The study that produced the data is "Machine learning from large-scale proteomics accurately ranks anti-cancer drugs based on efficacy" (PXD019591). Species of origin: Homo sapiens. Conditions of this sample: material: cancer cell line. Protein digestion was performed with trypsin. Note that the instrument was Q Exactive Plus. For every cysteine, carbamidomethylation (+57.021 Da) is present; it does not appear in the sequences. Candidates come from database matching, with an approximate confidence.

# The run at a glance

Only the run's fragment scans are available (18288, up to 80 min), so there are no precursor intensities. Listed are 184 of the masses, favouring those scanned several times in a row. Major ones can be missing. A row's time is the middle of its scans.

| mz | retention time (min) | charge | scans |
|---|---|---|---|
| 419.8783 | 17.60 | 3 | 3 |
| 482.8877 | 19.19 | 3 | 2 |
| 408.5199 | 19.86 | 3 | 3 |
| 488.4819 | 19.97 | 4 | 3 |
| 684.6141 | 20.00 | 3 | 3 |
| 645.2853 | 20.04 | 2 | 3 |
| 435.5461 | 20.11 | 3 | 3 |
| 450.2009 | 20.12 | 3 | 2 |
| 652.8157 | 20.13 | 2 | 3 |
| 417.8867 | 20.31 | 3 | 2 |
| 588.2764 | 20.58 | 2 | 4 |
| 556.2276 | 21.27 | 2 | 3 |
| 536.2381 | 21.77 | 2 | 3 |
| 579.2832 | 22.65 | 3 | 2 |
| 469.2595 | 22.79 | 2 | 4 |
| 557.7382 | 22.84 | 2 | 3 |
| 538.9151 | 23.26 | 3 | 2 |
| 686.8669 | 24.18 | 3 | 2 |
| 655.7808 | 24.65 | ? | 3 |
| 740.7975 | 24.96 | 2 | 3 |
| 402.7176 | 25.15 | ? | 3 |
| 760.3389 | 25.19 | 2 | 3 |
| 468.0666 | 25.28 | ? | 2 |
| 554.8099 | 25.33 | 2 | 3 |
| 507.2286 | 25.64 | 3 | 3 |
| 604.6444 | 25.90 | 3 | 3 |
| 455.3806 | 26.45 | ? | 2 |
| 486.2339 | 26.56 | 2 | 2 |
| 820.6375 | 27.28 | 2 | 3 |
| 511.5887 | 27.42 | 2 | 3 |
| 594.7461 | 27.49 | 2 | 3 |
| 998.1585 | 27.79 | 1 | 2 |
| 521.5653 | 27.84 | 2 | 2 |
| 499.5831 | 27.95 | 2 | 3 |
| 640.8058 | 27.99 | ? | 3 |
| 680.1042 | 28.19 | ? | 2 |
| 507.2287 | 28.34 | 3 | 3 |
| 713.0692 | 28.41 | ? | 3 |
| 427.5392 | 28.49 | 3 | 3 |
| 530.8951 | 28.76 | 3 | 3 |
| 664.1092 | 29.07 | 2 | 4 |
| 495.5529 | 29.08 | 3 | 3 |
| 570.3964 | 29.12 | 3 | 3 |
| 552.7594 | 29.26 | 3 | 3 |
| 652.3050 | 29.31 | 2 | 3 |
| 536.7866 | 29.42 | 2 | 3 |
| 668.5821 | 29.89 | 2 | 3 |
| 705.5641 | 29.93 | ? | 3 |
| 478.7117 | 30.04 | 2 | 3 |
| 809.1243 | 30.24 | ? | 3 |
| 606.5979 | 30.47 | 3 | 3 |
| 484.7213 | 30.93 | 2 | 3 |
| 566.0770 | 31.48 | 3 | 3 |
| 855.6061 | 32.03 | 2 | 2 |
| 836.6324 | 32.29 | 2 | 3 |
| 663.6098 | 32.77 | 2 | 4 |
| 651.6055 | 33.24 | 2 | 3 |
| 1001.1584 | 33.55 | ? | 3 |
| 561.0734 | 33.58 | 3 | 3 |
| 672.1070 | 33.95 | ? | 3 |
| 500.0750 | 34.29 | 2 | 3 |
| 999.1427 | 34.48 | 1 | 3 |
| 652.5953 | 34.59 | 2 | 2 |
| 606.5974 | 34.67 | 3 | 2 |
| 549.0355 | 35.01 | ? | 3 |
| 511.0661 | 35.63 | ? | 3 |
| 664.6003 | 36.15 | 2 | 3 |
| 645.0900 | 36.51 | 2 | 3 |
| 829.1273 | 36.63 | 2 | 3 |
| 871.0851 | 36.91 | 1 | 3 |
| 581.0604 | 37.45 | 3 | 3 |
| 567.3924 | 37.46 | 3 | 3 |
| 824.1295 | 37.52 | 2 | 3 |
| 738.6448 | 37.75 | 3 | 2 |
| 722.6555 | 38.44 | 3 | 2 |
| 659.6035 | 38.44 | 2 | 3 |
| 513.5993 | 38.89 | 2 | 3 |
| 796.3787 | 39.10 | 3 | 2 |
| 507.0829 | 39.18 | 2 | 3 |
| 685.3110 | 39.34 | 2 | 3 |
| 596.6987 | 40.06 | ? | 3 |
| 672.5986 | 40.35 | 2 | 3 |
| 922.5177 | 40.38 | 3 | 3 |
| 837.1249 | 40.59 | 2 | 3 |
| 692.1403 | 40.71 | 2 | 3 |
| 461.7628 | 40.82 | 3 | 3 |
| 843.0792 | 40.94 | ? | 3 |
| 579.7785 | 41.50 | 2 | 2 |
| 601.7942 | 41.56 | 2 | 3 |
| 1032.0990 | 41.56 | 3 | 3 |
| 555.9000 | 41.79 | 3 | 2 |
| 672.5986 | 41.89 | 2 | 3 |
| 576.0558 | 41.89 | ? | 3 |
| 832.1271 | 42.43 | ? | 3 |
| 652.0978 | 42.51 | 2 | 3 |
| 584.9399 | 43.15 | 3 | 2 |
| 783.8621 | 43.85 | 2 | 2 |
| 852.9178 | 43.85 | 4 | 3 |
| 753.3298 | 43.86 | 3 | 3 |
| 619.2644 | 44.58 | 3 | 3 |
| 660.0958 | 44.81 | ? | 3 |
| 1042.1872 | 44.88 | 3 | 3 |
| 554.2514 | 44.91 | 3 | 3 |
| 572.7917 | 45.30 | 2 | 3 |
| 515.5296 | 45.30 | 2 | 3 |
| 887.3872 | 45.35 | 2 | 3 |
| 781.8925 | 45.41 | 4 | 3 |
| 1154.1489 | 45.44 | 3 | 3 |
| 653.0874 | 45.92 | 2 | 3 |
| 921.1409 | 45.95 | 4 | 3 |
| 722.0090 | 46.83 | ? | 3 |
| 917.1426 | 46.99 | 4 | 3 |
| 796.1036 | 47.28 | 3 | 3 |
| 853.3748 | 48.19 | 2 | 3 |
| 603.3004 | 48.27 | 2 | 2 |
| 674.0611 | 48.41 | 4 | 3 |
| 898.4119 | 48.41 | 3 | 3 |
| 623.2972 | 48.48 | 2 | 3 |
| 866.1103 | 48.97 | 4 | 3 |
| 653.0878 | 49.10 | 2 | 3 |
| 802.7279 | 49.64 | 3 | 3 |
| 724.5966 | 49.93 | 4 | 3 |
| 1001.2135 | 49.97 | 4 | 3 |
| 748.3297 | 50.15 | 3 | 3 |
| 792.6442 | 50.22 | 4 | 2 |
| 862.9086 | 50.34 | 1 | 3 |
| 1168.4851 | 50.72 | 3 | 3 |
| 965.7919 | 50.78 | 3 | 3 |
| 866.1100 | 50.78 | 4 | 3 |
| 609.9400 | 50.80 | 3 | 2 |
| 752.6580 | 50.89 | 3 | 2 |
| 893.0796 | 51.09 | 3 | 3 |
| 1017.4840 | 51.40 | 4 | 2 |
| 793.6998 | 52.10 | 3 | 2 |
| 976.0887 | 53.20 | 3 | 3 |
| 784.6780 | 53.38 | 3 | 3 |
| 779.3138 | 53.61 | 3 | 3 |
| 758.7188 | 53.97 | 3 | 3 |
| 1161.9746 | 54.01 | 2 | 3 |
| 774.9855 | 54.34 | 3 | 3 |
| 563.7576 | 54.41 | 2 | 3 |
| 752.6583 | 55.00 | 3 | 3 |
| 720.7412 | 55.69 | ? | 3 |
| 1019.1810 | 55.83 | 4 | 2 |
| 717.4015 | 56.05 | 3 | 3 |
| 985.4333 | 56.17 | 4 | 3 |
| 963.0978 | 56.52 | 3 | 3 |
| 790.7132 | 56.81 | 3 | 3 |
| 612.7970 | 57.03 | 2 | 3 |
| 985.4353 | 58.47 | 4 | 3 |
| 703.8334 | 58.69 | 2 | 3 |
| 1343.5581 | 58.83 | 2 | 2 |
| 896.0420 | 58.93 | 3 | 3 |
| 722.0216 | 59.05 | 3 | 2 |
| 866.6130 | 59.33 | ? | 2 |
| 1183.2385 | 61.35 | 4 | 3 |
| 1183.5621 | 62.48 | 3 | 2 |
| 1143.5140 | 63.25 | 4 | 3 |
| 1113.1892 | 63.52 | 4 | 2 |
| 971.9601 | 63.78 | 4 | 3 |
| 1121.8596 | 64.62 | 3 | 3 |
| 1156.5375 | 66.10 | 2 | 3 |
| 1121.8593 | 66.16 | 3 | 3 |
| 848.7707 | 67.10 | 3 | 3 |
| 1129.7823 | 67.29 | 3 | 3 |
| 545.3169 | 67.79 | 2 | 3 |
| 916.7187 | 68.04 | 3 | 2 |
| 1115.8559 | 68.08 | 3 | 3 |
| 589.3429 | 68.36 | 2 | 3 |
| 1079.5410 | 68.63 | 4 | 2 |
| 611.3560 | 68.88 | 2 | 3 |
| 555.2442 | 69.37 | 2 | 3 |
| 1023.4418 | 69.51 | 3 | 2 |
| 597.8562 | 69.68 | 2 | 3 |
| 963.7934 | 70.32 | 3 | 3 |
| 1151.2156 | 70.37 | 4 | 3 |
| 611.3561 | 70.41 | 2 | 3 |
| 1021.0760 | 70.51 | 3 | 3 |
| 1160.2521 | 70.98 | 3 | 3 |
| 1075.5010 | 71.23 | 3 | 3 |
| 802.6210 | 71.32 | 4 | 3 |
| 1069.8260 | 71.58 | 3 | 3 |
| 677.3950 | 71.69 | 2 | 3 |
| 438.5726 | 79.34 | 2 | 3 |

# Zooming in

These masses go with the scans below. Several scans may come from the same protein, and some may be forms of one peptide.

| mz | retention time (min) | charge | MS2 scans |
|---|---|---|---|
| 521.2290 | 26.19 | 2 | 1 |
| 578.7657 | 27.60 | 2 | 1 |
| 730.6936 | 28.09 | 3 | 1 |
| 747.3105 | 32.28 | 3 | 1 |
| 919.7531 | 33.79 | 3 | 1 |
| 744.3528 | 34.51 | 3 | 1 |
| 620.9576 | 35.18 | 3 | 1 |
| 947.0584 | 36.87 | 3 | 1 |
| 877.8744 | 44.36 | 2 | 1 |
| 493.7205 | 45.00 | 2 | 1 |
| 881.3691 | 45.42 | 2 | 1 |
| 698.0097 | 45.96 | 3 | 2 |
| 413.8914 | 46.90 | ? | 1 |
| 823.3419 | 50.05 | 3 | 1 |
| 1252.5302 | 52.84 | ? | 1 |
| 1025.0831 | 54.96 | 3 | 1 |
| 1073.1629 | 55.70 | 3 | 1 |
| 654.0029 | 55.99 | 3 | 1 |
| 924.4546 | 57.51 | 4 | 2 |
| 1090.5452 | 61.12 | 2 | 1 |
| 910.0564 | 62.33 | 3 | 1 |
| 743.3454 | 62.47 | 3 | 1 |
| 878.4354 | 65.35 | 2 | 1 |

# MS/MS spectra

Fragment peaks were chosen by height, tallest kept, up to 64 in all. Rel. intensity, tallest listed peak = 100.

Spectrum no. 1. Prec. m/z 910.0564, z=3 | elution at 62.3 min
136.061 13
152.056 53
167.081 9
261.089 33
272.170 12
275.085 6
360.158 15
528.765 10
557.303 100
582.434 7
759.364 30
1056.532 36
Fragment assignments:
y2+ +PR	272.17
y5+ +PST	557.30
y7+ +SD	759.36
y10+ +PSL	1056.53
y10++	528.77
b2+ +ME	261.09
b3+ +V	360.16
Sequences that fit:
- MEVLS(ph)PAS(ph)PGGLSDGNPSLSDPSTPR | 40%
- MEVLSPAS(ph)PGGLS(ph)DGNPSLSDPSTPR | 10%
- MEVLS(ph)PASPGGLS(ph)DGNPSLSDPSTPR | 10%
From: Myb/SANT-like DNA-binding domain-containing protein 2 (MSANTD2, Q6P1R3), if the peptide is right

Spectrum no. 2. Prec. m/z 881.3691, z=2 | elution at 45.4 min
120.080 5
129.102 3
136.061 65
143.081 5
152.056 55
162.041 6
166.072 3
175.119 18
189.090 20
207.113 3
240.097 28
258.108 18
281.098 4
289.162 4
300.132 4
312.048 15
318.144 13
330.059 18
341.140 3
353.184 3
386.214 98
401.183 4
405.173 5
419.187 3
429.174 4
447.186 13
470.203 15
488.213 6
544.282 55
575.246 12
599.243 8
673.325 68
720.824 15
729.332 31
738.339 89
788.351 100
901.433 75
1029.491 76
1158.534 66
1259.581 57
Fragment assignments:
y1+ +R	175.12
y2+ +N	289.16
y3+ +P	386.21
y5+ +GT	544.28
y6+ +E	673.33
y7+ +D	788.35
y8+ +L	901.43
y9+ +Q	1029.49
y10+ +E	1158.53
y11+ +T	1259.58
y13-H3PO4++	738.34
b3-H3PO4+	258.11
b4-H3PO4+	405.17
imm. F	120.08
Sequences that fit:
- TSS(ph)FTEQLDEGTPNR | 95%
From: Golgin subfamily A member 4 (GOLGA4, Q13439)

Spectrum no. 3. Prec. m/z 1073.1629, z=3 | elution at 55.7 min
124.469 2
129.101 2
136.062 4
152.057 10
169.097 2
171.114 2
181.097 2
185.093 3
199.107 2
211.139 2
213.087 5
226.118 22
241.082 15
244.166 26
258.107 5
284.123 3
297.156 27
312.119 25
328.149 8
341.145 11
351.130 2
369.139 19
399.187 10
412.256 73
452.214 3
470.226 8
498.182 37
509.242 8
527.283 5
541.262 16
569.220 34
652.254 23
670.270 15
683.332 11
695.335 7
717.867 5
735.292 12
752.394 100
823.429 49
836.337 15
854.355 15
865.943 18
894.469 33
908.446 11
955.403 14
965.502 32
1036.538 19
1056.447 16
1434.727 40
Fragment assignments:
y2+ +PK	244.17
y4+ +PA	412.26
y5+ +D	527.28
y7+ +PQ	752.39
y8+ +A	823.43
y9+ +A	894.47
y10+ +A	965.50
y11+ +A	1036.54
y15+	1434.73
y15++	717.87
y18++ +PQA	865.94
y1-H2O+	129.10
b2-H3PO4+	241.08
b3-H3PO4+	312.12
b4-H3PO4+	369.14
b5-H3PO4+	498.18
b6-H3PO4+	569.22
b7-H3PO4+	670.27
AP internal	169.10
PT-CO internal	171.11
PT-H2O internal	181.10
DP-CO internal	185.09
PT internal	199.11
DP internal	213.09
PQ internal	226.12
EAG internal	258.11
DPA internal	284.12
PQA internal	297.16
PTE internal	328.15
PQD internal	341.15
APTE internal	399.19
PTEAA internal	470.23
PTEAAA internal	541.26
Sequences that fit:
- (ac)-S(ph)EAGEATTTTTTTLPQAPTEAAAAAPQDPAPK | 99%
From: Y-box-binding protein 3 (YBX3, P16989)

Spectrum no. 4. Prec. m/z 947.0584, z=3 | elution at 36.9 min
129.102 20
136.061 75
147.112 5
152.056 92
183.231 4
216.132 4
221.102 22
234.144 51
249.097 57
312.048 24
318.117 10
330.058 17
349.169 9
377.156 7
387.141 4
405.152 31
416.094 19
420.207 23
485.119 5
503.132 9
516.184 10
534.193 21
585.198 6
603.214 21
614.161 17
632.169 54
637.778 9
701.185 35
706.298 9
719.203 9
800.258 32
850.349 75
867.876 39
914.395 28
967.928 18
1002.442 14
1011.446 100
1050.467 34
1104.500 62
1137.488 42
Fragment assignments:
y1+ +K	147.11
y2+ +S	234.14
y3+ +D	349.17
y4+ +A	420.21
y7+ +GND	706.30
y9+ +GS	850.35
y11+ +SI	1050.47
y12+ +S	1137.49
y13++ +H	637.78
y18++	867.88
y20++ +SI	967.93
y21++ +S	1011.45
y23++ +SV	1104.50
b2+ +(pyro)-QH	249.10
b3+ +S(ph)	416.09
b4+ +S	503.13
b5+ +E	632.17
b6+ +S	719.20
y1-H2O+	129.10
y2-H2O+	216.13
y21-H2O++	1002.44
b3-H3PO4+	318.12
b4-H3PO4+	405.15
b4-H2O+	485.12
b5-H3PO4+	534.19
b5-H2O+	614.16
b6-H2O+	701.19
b7-H2O+	800.26
a2+	221.10
precursor-H3PO4+++	914.40
Sequences that fit:
- (pyro)-QHS(ph)SESVSSINSATSHSSIGSGNDADSK | 95%
From: Neuron navigator 3 (NAV3, Q8IVL0)

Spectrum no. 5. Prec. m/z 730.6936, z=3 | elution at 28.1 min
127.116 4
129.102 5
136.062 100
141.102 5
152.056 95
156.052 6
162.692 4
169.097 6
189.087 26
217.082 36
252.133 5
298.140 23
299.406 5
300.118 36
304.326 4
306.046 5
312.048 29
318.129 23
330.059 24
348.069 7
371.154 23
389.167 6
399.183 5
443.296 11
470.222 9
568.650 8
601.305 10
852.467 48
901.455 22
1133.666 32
Fragment assignments:
y4+	443.30
y17++	901.46
b2+ +SE	217.08
b3+ +T	318.13
b4+ +A	389.17
y1-H2O+	129.10
y11-H3PO4+	1133.67
y17-H3PO4++	852.47
b3-H2O+	300.12
b4-H2O+	371.15
a2+	189.09
AP-CO internal	141.10
AP internal	169.10
PAE internal	298.14
PAETA internal	470.22
Sequences that fit:
- SETAPAETATPAPVEKS(ph)PAKK | 85%
From: Histone H1.5 (H1-5, P16401)

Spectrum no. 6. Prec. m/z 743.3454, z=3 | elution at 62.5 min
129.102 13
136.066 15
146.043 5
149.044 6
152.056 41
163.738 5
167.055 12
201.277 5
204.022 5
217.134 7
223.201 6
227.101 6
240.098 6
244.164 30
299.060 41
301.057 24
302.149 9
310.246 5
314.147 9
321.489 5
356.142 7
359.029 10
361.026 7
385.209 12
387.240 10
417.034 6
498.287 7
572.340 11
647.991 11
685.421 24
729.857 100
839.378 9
Fragment assignments:
y2+ +PK	244.16
y5+ +EAK	572.34
y6+ +L	685.42
y13++	729.86
y1-H2O+	129.10
PFG internal	302.15
PEE internal	356.14
Sequences that fit:
- STS(ph)PFGIPEEASEMLEAKPK | 35%
- S(ph)TSPFGIPEEASEMLEAKPK | 15%
- ST(ph)SPFGIPEEASEMLEAKPK | 5%
From: G-protein coupled receptor-associated sorting protein 2 (GPRASP2, Q96D09), if the peptide is right

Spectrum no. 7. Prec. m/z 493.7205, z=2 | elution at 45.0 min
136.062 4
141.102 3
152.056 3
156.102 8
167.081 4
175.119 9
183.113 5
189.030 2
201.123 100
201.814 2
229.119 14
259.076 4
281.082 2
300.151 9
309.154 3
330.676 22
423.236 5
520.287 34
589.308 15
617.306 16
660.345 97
Fragment assignments:
y1+ +R	175.12
y3+ +TF	423.24
y4+ +P	520.29
b2+ +DI	229.12
b3+ +A	300.15
y5-H3PO4+	589.31
y6-H3PO4+	660.35
y6-H3PO4++	330.68
a2+	201.12
Sequences that fit:
- DIAS(ph)PTFR | 99%
From: Neuron navigator 3 (NAV3, Q8IVL0)

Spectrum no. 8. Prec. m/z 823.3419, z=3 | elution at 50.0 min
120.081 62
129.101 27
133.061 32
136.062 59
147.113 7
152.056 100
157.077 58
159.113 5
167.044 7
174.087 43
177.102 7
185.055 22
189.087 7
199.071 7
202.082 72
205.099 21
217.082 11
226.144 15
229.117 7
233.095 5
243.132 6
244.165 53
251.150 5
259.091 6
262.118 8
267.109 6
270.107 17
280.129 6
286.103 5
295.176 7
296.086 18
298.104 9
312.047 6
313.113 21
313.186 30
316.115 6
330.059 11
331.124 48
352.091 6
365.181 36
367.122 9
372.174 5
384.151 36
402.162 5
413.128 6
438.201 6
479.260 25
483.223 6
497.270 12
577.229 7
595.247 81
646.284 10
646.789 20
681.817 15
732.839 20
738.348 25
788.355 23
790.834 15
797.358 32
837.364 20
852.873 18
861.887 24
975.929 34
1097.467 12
Fragment assignments:
y1+ +K	147.11
y2+ +P	244.17
y5+ +PSS(ph)	595.25
y13++	790.83
b2+ +NS	202.08
b3+ +E	331.12
b4+ +A	402.16
y1-H2O+	129.10
y3-H3PO4+	313.19
y5-H3PO4+	497.27
b2-NH3+	185.06
b3-H2O+	313.11
b4-H2O+	384.15
a2+	174.09
EAD-H2O internal	298.10
EAD internal	316.12
PSS(ph) internal	352.09
LEE internal	372.17
imm. F	120.08
Sequences that fit:
- NSEADLEESFNEHELEPSS(ph)PK | 85%
From: PHD finger protein 6 (PHF6, Q8IWS0)

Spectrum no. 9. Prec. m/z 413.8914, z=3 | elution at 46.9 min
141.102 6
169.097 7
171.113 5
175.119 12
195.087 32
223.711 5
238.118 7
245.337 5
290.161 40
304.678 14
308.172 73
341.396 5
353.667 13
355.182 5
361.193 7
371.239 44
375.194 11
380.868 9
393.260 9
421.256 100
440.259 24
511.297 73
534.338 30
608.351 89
Fragment assignments:
y1+ +R	175.12
y3+ +PV	371.24
y6++ +PAS(ph)	353.67
b2+ +HG	195.09
b3+ +L	308.17
b4+ +L	421.26
b5+ +L	534.34
y4-H3PO4+	440.26
y5-H3PO4+	511.30
y6-H3PO4+	608.35
y6-H3PO4++	304.68
b3-H2O+	290.16
a4+	393.26
PA-CO internal	141.10
PA internal	169.10
GL internal	171.11
Sequences that fit:
- HGLLLPAS(ph)PVR | 99%
From: PPP2R1A-PPP2R2A-interacting phosphatase regulator 1 (PABIR1, Q96E09)

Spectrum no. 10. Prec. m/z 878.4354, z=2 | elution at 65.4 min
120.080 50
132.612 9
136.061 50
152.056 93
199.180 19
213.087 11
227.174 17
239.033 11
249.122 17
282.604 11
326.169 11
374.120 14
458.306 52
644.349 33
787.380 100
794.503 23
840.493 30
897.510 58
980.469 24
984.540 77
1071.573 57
Fragment assignments:
y4+	458.31
y8+	840.49
y9+ +G	897.51
y10+ +S	984.54
y11+ +S	1071.57
b2+ +LL	227.17
a2+	199.18
imm. F	120.08
Sequences that fit:
- LLGS(ph)SFSSGPVADGIIR | 50%
- LLGSS(ph)FSSGPVADGIIR | 40%
From: Protein sprouty homolog 2 (SPRY2, O43597)

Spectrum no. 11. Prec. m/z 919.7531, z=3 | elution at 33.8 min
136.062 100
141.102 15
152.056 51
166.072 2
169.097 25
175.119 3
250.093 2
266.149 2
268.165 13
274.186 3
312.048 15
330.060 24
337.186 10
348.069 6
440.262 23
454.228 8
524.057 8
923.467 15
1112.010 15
Fragment assignments:
y1+ +R	175.12
y2+ +V	274.19
b2+ +PA	169.10
b3+ +P	266.15
b4+ +A	337.19
y4-H3PO4+	440.26
y9-H3PO4+	923.47
a2+	141.10
PAV internal	268.17
PAVGE internal	454.23
Sequences that fit:
- PAPAVGEAEDKENQQATSGPNQPS(ph)VR | 85%
- PAPAVGEAEDKENQQATS(ph)GPNQPSVR | 5%
From: Y-box-binding protein 3 (YBX3, P16989)

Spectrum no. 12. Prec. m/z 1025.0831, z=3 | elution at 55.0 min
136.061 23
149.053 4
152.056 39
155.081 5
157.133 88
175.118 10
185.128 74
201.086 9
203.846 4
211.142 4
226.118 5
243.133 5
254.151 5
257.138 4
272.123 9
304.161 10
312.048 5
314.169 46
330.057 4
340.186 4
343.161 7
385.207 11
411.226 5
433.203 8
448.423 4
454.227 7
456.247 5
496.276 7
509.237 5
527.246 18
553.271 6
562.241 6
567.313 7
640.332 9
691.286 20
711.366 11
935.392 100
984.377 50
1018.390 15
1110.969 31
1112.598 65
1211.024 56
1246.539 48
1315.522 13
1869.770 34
Fragment assignments:
y1+ +R	175.12
y2+ +E	304.16
y3+ +E	433.20
y4+ +E	562.24
y5+ +E	691.29
b2+ +AL	185.13
b3+ +E	314.17
b4+ +A	385.21
b5+ +A	456.25
y8-H3PO4+	1018.39
y16-H3PO4++	984.38
a2+	157.13
EAA internal	272.12
Sequences that fit:
- ALEAASLSQHPPSLCIS(ph)DS(ph)EEEEEER | 80%
- ALEAASLSQHPPS(ph)LCISDS(ph)EEEEEER | 5%
From: Ribosomal RNA-processing protein 8 (RRP8, O43159)

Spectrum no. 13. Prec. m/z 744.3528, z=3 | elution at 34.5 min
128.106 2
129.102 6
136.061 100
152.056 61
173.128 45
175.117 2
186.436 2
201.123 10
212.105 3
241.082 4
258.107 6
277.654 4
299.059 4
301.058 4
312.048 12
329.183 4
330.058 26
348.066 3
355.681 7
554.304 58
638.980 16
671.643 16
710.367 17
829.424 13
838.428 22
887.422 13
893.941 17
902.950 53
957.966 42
Fragment assignments:
y1+ +R	175.12
y6+	554.30
y6++	277.65
y17++	887.42
b2+ +SL	201.12
b3+ +Q	329.18
y8-H3PO4+	710.37
y8-H3PO4++	355.68
y17-H3PO4++	838.43
y18-H3PO4++	902.95
a2+	173.13
PGG internal	212.11
QE internal	258.11
Sequences that fit:
- SLQEEQSRPPTAVSS(ph)PGGPAR | 70%
- SLQEEQSRPPTAVS(ph)SPGGPAR | 20%
From: Kanadaptin (SLC4A1AP, Q9BWU0)

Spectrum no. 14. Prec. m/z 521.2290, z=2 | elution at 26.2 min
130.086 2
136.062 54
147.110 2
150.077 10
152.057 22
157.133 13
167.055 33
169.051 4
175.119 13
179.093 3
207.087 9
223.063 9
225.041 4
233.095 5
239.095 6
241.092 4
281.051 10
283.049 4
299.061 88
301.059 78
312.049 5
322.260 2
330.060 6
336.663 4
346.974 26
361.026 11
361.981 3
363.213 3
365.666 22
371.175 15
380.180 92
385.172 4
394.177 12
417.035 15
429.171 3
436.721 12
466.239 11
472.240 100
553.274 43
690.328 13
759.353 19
Fragment assignments:
y1+ +R	175.12
y4+ +GSF	466.24
y5+ +S	553.27
y6+ +H	690.33
y7++ +S(ph)	429.17
y6-H2O++	336.66
y7-H3PO4+	759.35
y7-H3PO4++	380.18
y8-H3PO4++	436.72
a2+	157.13
precursor-H3PO4++	472.24
Sequences that fit:
- AIS(ph)HSGSFR | 99%
From: Neuron navigator 3 (NAV3, Q8IVL0)

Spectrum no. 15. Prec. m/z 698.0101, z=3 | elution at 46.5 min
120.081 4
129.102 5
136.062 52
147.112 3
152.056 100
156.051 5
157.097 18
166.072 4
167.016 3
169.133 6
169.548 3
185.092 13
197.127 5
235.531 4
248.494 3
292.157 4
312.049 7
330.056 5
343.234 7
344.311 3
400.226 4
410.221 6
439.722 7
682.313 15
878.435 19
Fragment assignments:
y1+ +K	147.11
y3+ +PV	343.23
y6+ +GTT(ph)	682.31
y8+ +PV	878.44
y8++	439.72
b2+ +SP	185.09
y1-H2O+	129.10
b9-H3PO4++	410.22
a2+	157.10
Sequences that fit:
- SPSGPVKS(ph)PPLSPVGTT(ph)PVK | 55%
- SPS(ph)GPVKSPPLSPVGTT(ph)PVK | 15%
- SPSGPVKS(ph)PPLSPVGT(ph)TPVK | 10%
- SPSGPVKSPPLS(ph)PVGTT(ph)PVK | 5%
From: Ashwin (C2orf49, Q9BVC5), if the peptide is right

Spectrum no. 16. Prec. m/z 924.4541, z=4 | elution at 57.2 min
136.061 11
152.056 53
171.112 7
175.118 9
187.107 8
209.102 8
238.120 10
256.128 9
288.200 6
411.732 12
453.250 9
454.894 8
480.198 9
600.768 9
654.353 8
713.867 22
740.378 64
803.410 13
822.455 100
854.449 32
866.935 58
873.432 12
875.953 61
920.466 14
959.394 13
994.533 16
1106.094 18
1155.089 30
Fragment assignments:
y1+ +R	175.12
y2+ +L	288.20
y7+	822.46
y7++	411.73
y18++	920.47
b2+ +AH	209.10
b9+	959.39
b9++	480.20
b12++ +LGA	600.77
b24++	1155.09
y8-H3PO4++	453.25
b24-H3PO4++	1106.09
PAS-H2O internal	238.12
PAS internal	256.13
Sequences that fit:
- AHSS(ph)PASLQLGAVSPGTLTPTGVVSGPAAT(ph)PTAQHLR | 25%
- AHSS(ph)PASLQLGAVSPGTLTPTGVVS(ph)GPAATPTAQHLR | 20%
- AHS(ph)SPASLQLGAVSPGTLTPTGVVSGPAAT(ph)PTAQHLR | 10%
- AHS(ph)SPASLQLGAVSPGTLTPTGVVS(ph)GPAATPTAQHLR | 5%
From: Transcriptional coactivator YAP1 (YAP1, P46937), if the peptide is right

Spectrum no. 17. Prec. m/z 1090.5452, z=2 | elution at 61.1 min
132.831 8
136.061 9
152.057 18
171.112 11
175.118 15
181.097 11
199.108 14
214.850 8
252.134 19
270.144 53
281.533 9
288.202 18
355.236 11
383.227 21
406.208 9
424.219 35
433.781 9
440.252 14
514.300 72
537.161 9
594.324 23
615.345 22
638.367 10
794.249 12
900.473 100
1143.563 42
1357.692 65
Fragment assignments:
y1+ +R	175.12
y2+ +L	288.20
y4+ +PE	514.30
y5+ +T	615.35
y8+ +PTS	900.47
b3+ +TAP	270.14
y11-H3PO4+	1143.56
y13-H3PO4+	1357.69
b3-H2O+	252.13
b5-H2O+	424.22
b7-H2O+	594.32
LG internal	171.11
PT-H2O internal	181.10
PT internal	199.11
PTAL internal	383.23
PTALG internal	440.25
Sequences that fit:
- TAPTALGITLSSS(ph)PTSTPELR | 60%
- TAPTALGITLSS(ph)SPTSTPELR | 15%
- TAPTALGITLS(ph)SSPTSTPELR | 10%
From: Multiple PDZ domain protein (MPDZ, O75970)

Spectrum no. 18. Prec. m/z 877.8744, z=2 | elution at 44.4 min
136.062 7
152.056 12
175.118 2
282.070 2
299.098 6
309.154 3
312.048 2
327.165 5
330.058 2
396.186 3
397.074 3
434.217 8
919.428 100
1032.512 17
Fragment assignments:
y1+ +R	175.12
y3+ +VC	434.22
y8+	919.43
y9+ +I	1032.51
b3+ +NDS(ph)	397.07
b3-H3PO4+	299.10
PTQ-H2O internal	309.15
PTQ internal	327.17
Sequences that fit:
- NDS(ph)PTQIPVSSDVCR | 90%
From: TBC1 domain family member 15 (TBC1D15, Q8TC07)

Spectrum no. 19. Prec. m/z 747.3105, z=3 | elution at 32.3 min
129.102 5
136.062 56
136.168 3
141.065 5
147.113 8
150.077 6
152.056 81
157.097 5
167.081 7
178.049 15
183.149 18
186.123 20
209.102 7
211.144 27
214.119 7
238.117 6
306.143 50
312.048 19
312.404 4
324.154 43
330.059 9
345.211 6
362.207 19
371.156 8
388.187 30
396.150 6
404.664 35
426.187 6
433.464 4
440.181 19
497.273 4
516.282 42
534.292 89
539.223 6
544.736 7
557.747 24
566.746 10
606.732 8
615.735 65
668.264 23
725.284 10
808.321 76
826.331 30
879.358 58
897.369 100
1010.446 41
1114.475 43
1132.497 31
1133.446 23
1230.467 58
Fragment assignments:
y1+ +K	147.11
y3+ +PT	345.21
y11+	1230.47
y11++	615.74
b2+ +AH	209.10
b5+ +SEN	539.22
b6+ +E	668.26
b7+ +G	725.28
b8+ +T	826.33
b9+ +A	897.37
b10+ +L	1010.45
y1-H2O+	129.10
y11-H3PO4+	1132.50
y11-H3PO4++	566.75
y11-H2O++	606.73
b8-H2O+	808.32
b8-H2O++	404.66
b9-H2O+	879.36
b9-H2O++	440.18
LP-CO internal	183.15
LP internal	211.14
PSAD internal	371.16
Sequences that fit:
- AHSENEGTALPSADSCTS(ph)PTK | 55%
- AHSENEGTALPSADS(ph)CTSPTK | 20%
- AHSENEGTALPSADSCT(ph)SPTK | 10%
From: Neuron navigator 3 (NAV3, Q8IVL0)

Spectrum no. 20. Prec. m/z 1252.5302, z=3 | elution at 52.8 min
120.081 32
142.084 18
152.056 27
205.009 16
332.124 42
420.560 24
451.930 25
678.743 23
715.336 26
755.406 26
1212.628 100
Fragment assignments: no assignments
Sequences that fit: unassigned

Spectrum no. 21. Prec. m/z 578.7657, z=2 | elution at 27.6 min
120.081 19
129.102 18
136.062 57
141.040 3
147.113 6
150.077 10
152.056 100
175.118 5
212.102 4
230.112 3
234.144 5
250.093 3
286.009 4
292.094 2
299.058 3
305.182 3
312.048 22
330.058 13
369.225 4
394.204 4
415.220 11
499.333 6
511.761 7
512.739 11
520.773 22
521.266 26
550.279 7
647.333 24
Fragment assignments:
y1+ +K	147.11
y2+ +S	234.14
y3+ +A	305.18
y6+ +GST	550.28
y7+ +P	647.33
b2+ +QT	230.11
y1-H2O+	129.10
y9-H3PO4++	415.22
b2-H2O+	212.10
Sequences that fit:
- QTIS(ph)PGSTASK | 99%
From: Neuron navigator 3 (NAV3, Q8IVL0)

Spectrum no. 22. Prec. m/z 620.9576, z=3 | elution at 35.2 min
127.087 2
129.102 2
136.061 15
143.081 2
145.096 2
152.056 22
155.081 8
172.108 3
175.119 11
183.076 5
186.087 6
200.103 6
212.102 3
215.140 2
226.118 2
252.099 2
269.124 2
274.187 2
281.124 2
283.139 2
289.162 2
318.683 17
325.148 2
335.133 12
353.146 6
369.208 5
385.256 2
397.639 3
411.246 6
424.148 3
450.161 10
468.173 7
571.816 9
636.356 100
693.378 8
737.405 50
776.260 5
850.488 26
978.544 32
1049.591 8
Fragment assignments:
y1+ +R	175.12
y2+ +V	274.19
y3+ +H	411.25
y5+ +PQ	636.36
y5++	318.68
y6+ +T	737.41
y6++	369.21
y7+ +L	850.49
y9+ +GA	978.54
y10+ +A	1049.59
b2+ +QA	200.10
b2-NH3+	183.08
b3-H3PO4+	269.12
a2+	172.11
LT internal	215.14
PQ internal	226.12
Sequences that fit:
- QAS(ph)TDAGTAGALTPQHVR | 65%
- QAST(ph)DAGTAGALTPQHVR | 25%
- QASTDAGT(ph)AGALTPQHVR | 5%
From: Transcriptional coactivator YAP1 (YAP1, P46937)

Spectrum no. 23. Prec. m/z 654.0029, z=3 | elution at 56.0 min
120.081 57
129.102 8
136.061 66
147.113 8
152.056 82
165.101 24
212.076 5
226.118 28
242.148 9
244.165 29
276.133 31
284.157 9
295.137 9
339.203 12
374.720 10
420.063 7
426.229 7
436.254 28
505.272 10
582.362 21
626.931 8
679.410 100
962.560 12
Fragment assignments:
y1+ +K	147.11
y2+ +P	244.17
y5+ +PLQ	582.36
y6+ +P	679.41
b2+ +FQ	276.13
y1-H2O+	129.10
y7-H3PO4++	374.72
y9-H3PO4+	962.56
PQ internal	226.12
QI internal	242.15
PQI internal	339.20
PPLQ internal	436.25
imm. F	120.08
Sequences that fit:
- FQSPQIQATIS(ph)PPLQPK | 85%
From: ATP-dependent RNA helicase DHX29 (DHX29, Q7Z478)

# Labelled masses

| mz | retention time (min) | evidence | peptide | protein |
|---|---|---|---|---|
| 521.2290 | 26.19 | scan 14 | AIS(ph)HSGSFR | NAV3 |
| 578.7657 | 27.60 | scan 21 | QTIS(ph)PGSTASK | NAV3 |
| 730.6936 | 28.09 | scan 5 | SETAPAETATPAPVEKS(ph)PAKK | H1-5 |
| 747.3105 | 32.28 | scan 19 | AHSENEGTALPSADSCTS(ph)PTK (site uncertain) | NAV3 |
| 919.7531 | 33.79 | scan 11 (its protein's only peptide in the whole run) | PAPAVGEAEDKENQQATSGPNQPS(ph)VR (site uncertain) | YBX3 (rests on one peptide) |
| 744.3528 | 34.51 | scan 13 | SLQEEQSRPPTAVSS(ph)PGGPAR (site uncertain) | SLC4A1AP |
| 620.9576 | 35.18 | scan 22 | QAS(ph)TDAGTAGALTPQHVR (site uncertain) | YAP1 |
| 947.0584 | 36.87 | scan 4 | (pyro)-QHS(ph)SESVSSINSATSHSSIGSGNDADSK | NAV3 |
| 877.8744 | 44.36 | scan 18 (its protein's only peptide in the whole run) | NDS(ph)PTQIPVSSDVCR | TBC1D15 (rests on one peptide) |
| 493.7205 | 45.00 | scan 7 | DIAS(ph)PTFR | NAV3 |
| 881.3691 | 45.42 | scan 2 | TSS(ph)FTEQLDEGTPNR | GOLGA4 |
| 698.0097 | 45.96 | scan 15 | SPSGPVKS(ph)PPLSPVGTT(ph)PVK (uncertain) | C2orf49, if the peptide is right |
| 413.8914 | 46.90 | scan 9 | HGLLLPAS(ph)PVR | PABIR1 |
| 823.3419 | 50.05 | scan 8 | NSEADLEESFNEHELEPSS(ph)PK | PHF6 |
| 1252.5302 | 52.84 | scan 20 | not assigned | - |
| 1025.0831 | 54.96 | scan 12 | ALEAASLSQHPPSLCIS(ph)DS(ph)EEEEEER (site uncertain) | RRP8 |
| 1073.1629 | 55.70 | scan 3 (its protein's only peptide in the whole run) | (ac)-S(ph)EAGEATTTTTTTLPQAPTEAAAAAPQDPAPK | YBX3 (rests on one peptide) |
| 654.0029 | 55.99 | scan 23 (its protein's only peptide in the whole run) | FQSPQIQATIS(ph)PPLQPK | DHX29 (rests on one peptide) |
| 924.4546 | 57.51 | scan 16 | AHSS(ph)PASLQLGAVSPGTLTPTGVVSGPAAT(ph)PTAQHLR (only a guess) | YAP1, if the peptide is right |
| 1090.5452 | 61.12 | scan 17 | TAPTALGITLSSS(ph)PTSTPELR (site uncertain) | MPDZ |
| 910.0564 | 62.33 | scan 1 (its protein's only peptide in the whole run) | MEVLS(ph)PAS(ph)PGGLSDGNPSLSDPSTPR (only a guess) | MSANTD2, if the peptide is right (rests on one peptide) |
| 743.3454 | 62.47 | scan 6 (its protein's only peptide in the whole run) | STS(ph)PFGIPEEASEMLEAKPK (only a guess) | GPRASP2, if the peptide is right (rests on one peptide) |
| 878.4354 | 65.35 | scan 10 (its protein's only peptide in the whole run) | LLGS(ph)SFSSGPVADGIIR (site uncertain) | SPRY2 (rests on one peptide) |

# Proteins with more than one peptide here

- Scans 3 and 11: 2 peptides of Y-box-binding protein 3 (YBX3, P16989). These scans cover residues 2-33 and 301-326 of its 372 residues.
- Scans 4, 7, 14, 19 and 21: 5 peptides of Neuron navigator 3 (NAV3, Q8IVL0). These scans cover residues 539-549, 637-657, 1242-1249, 1530-1538 and 1667-1694 of its 2385 residues.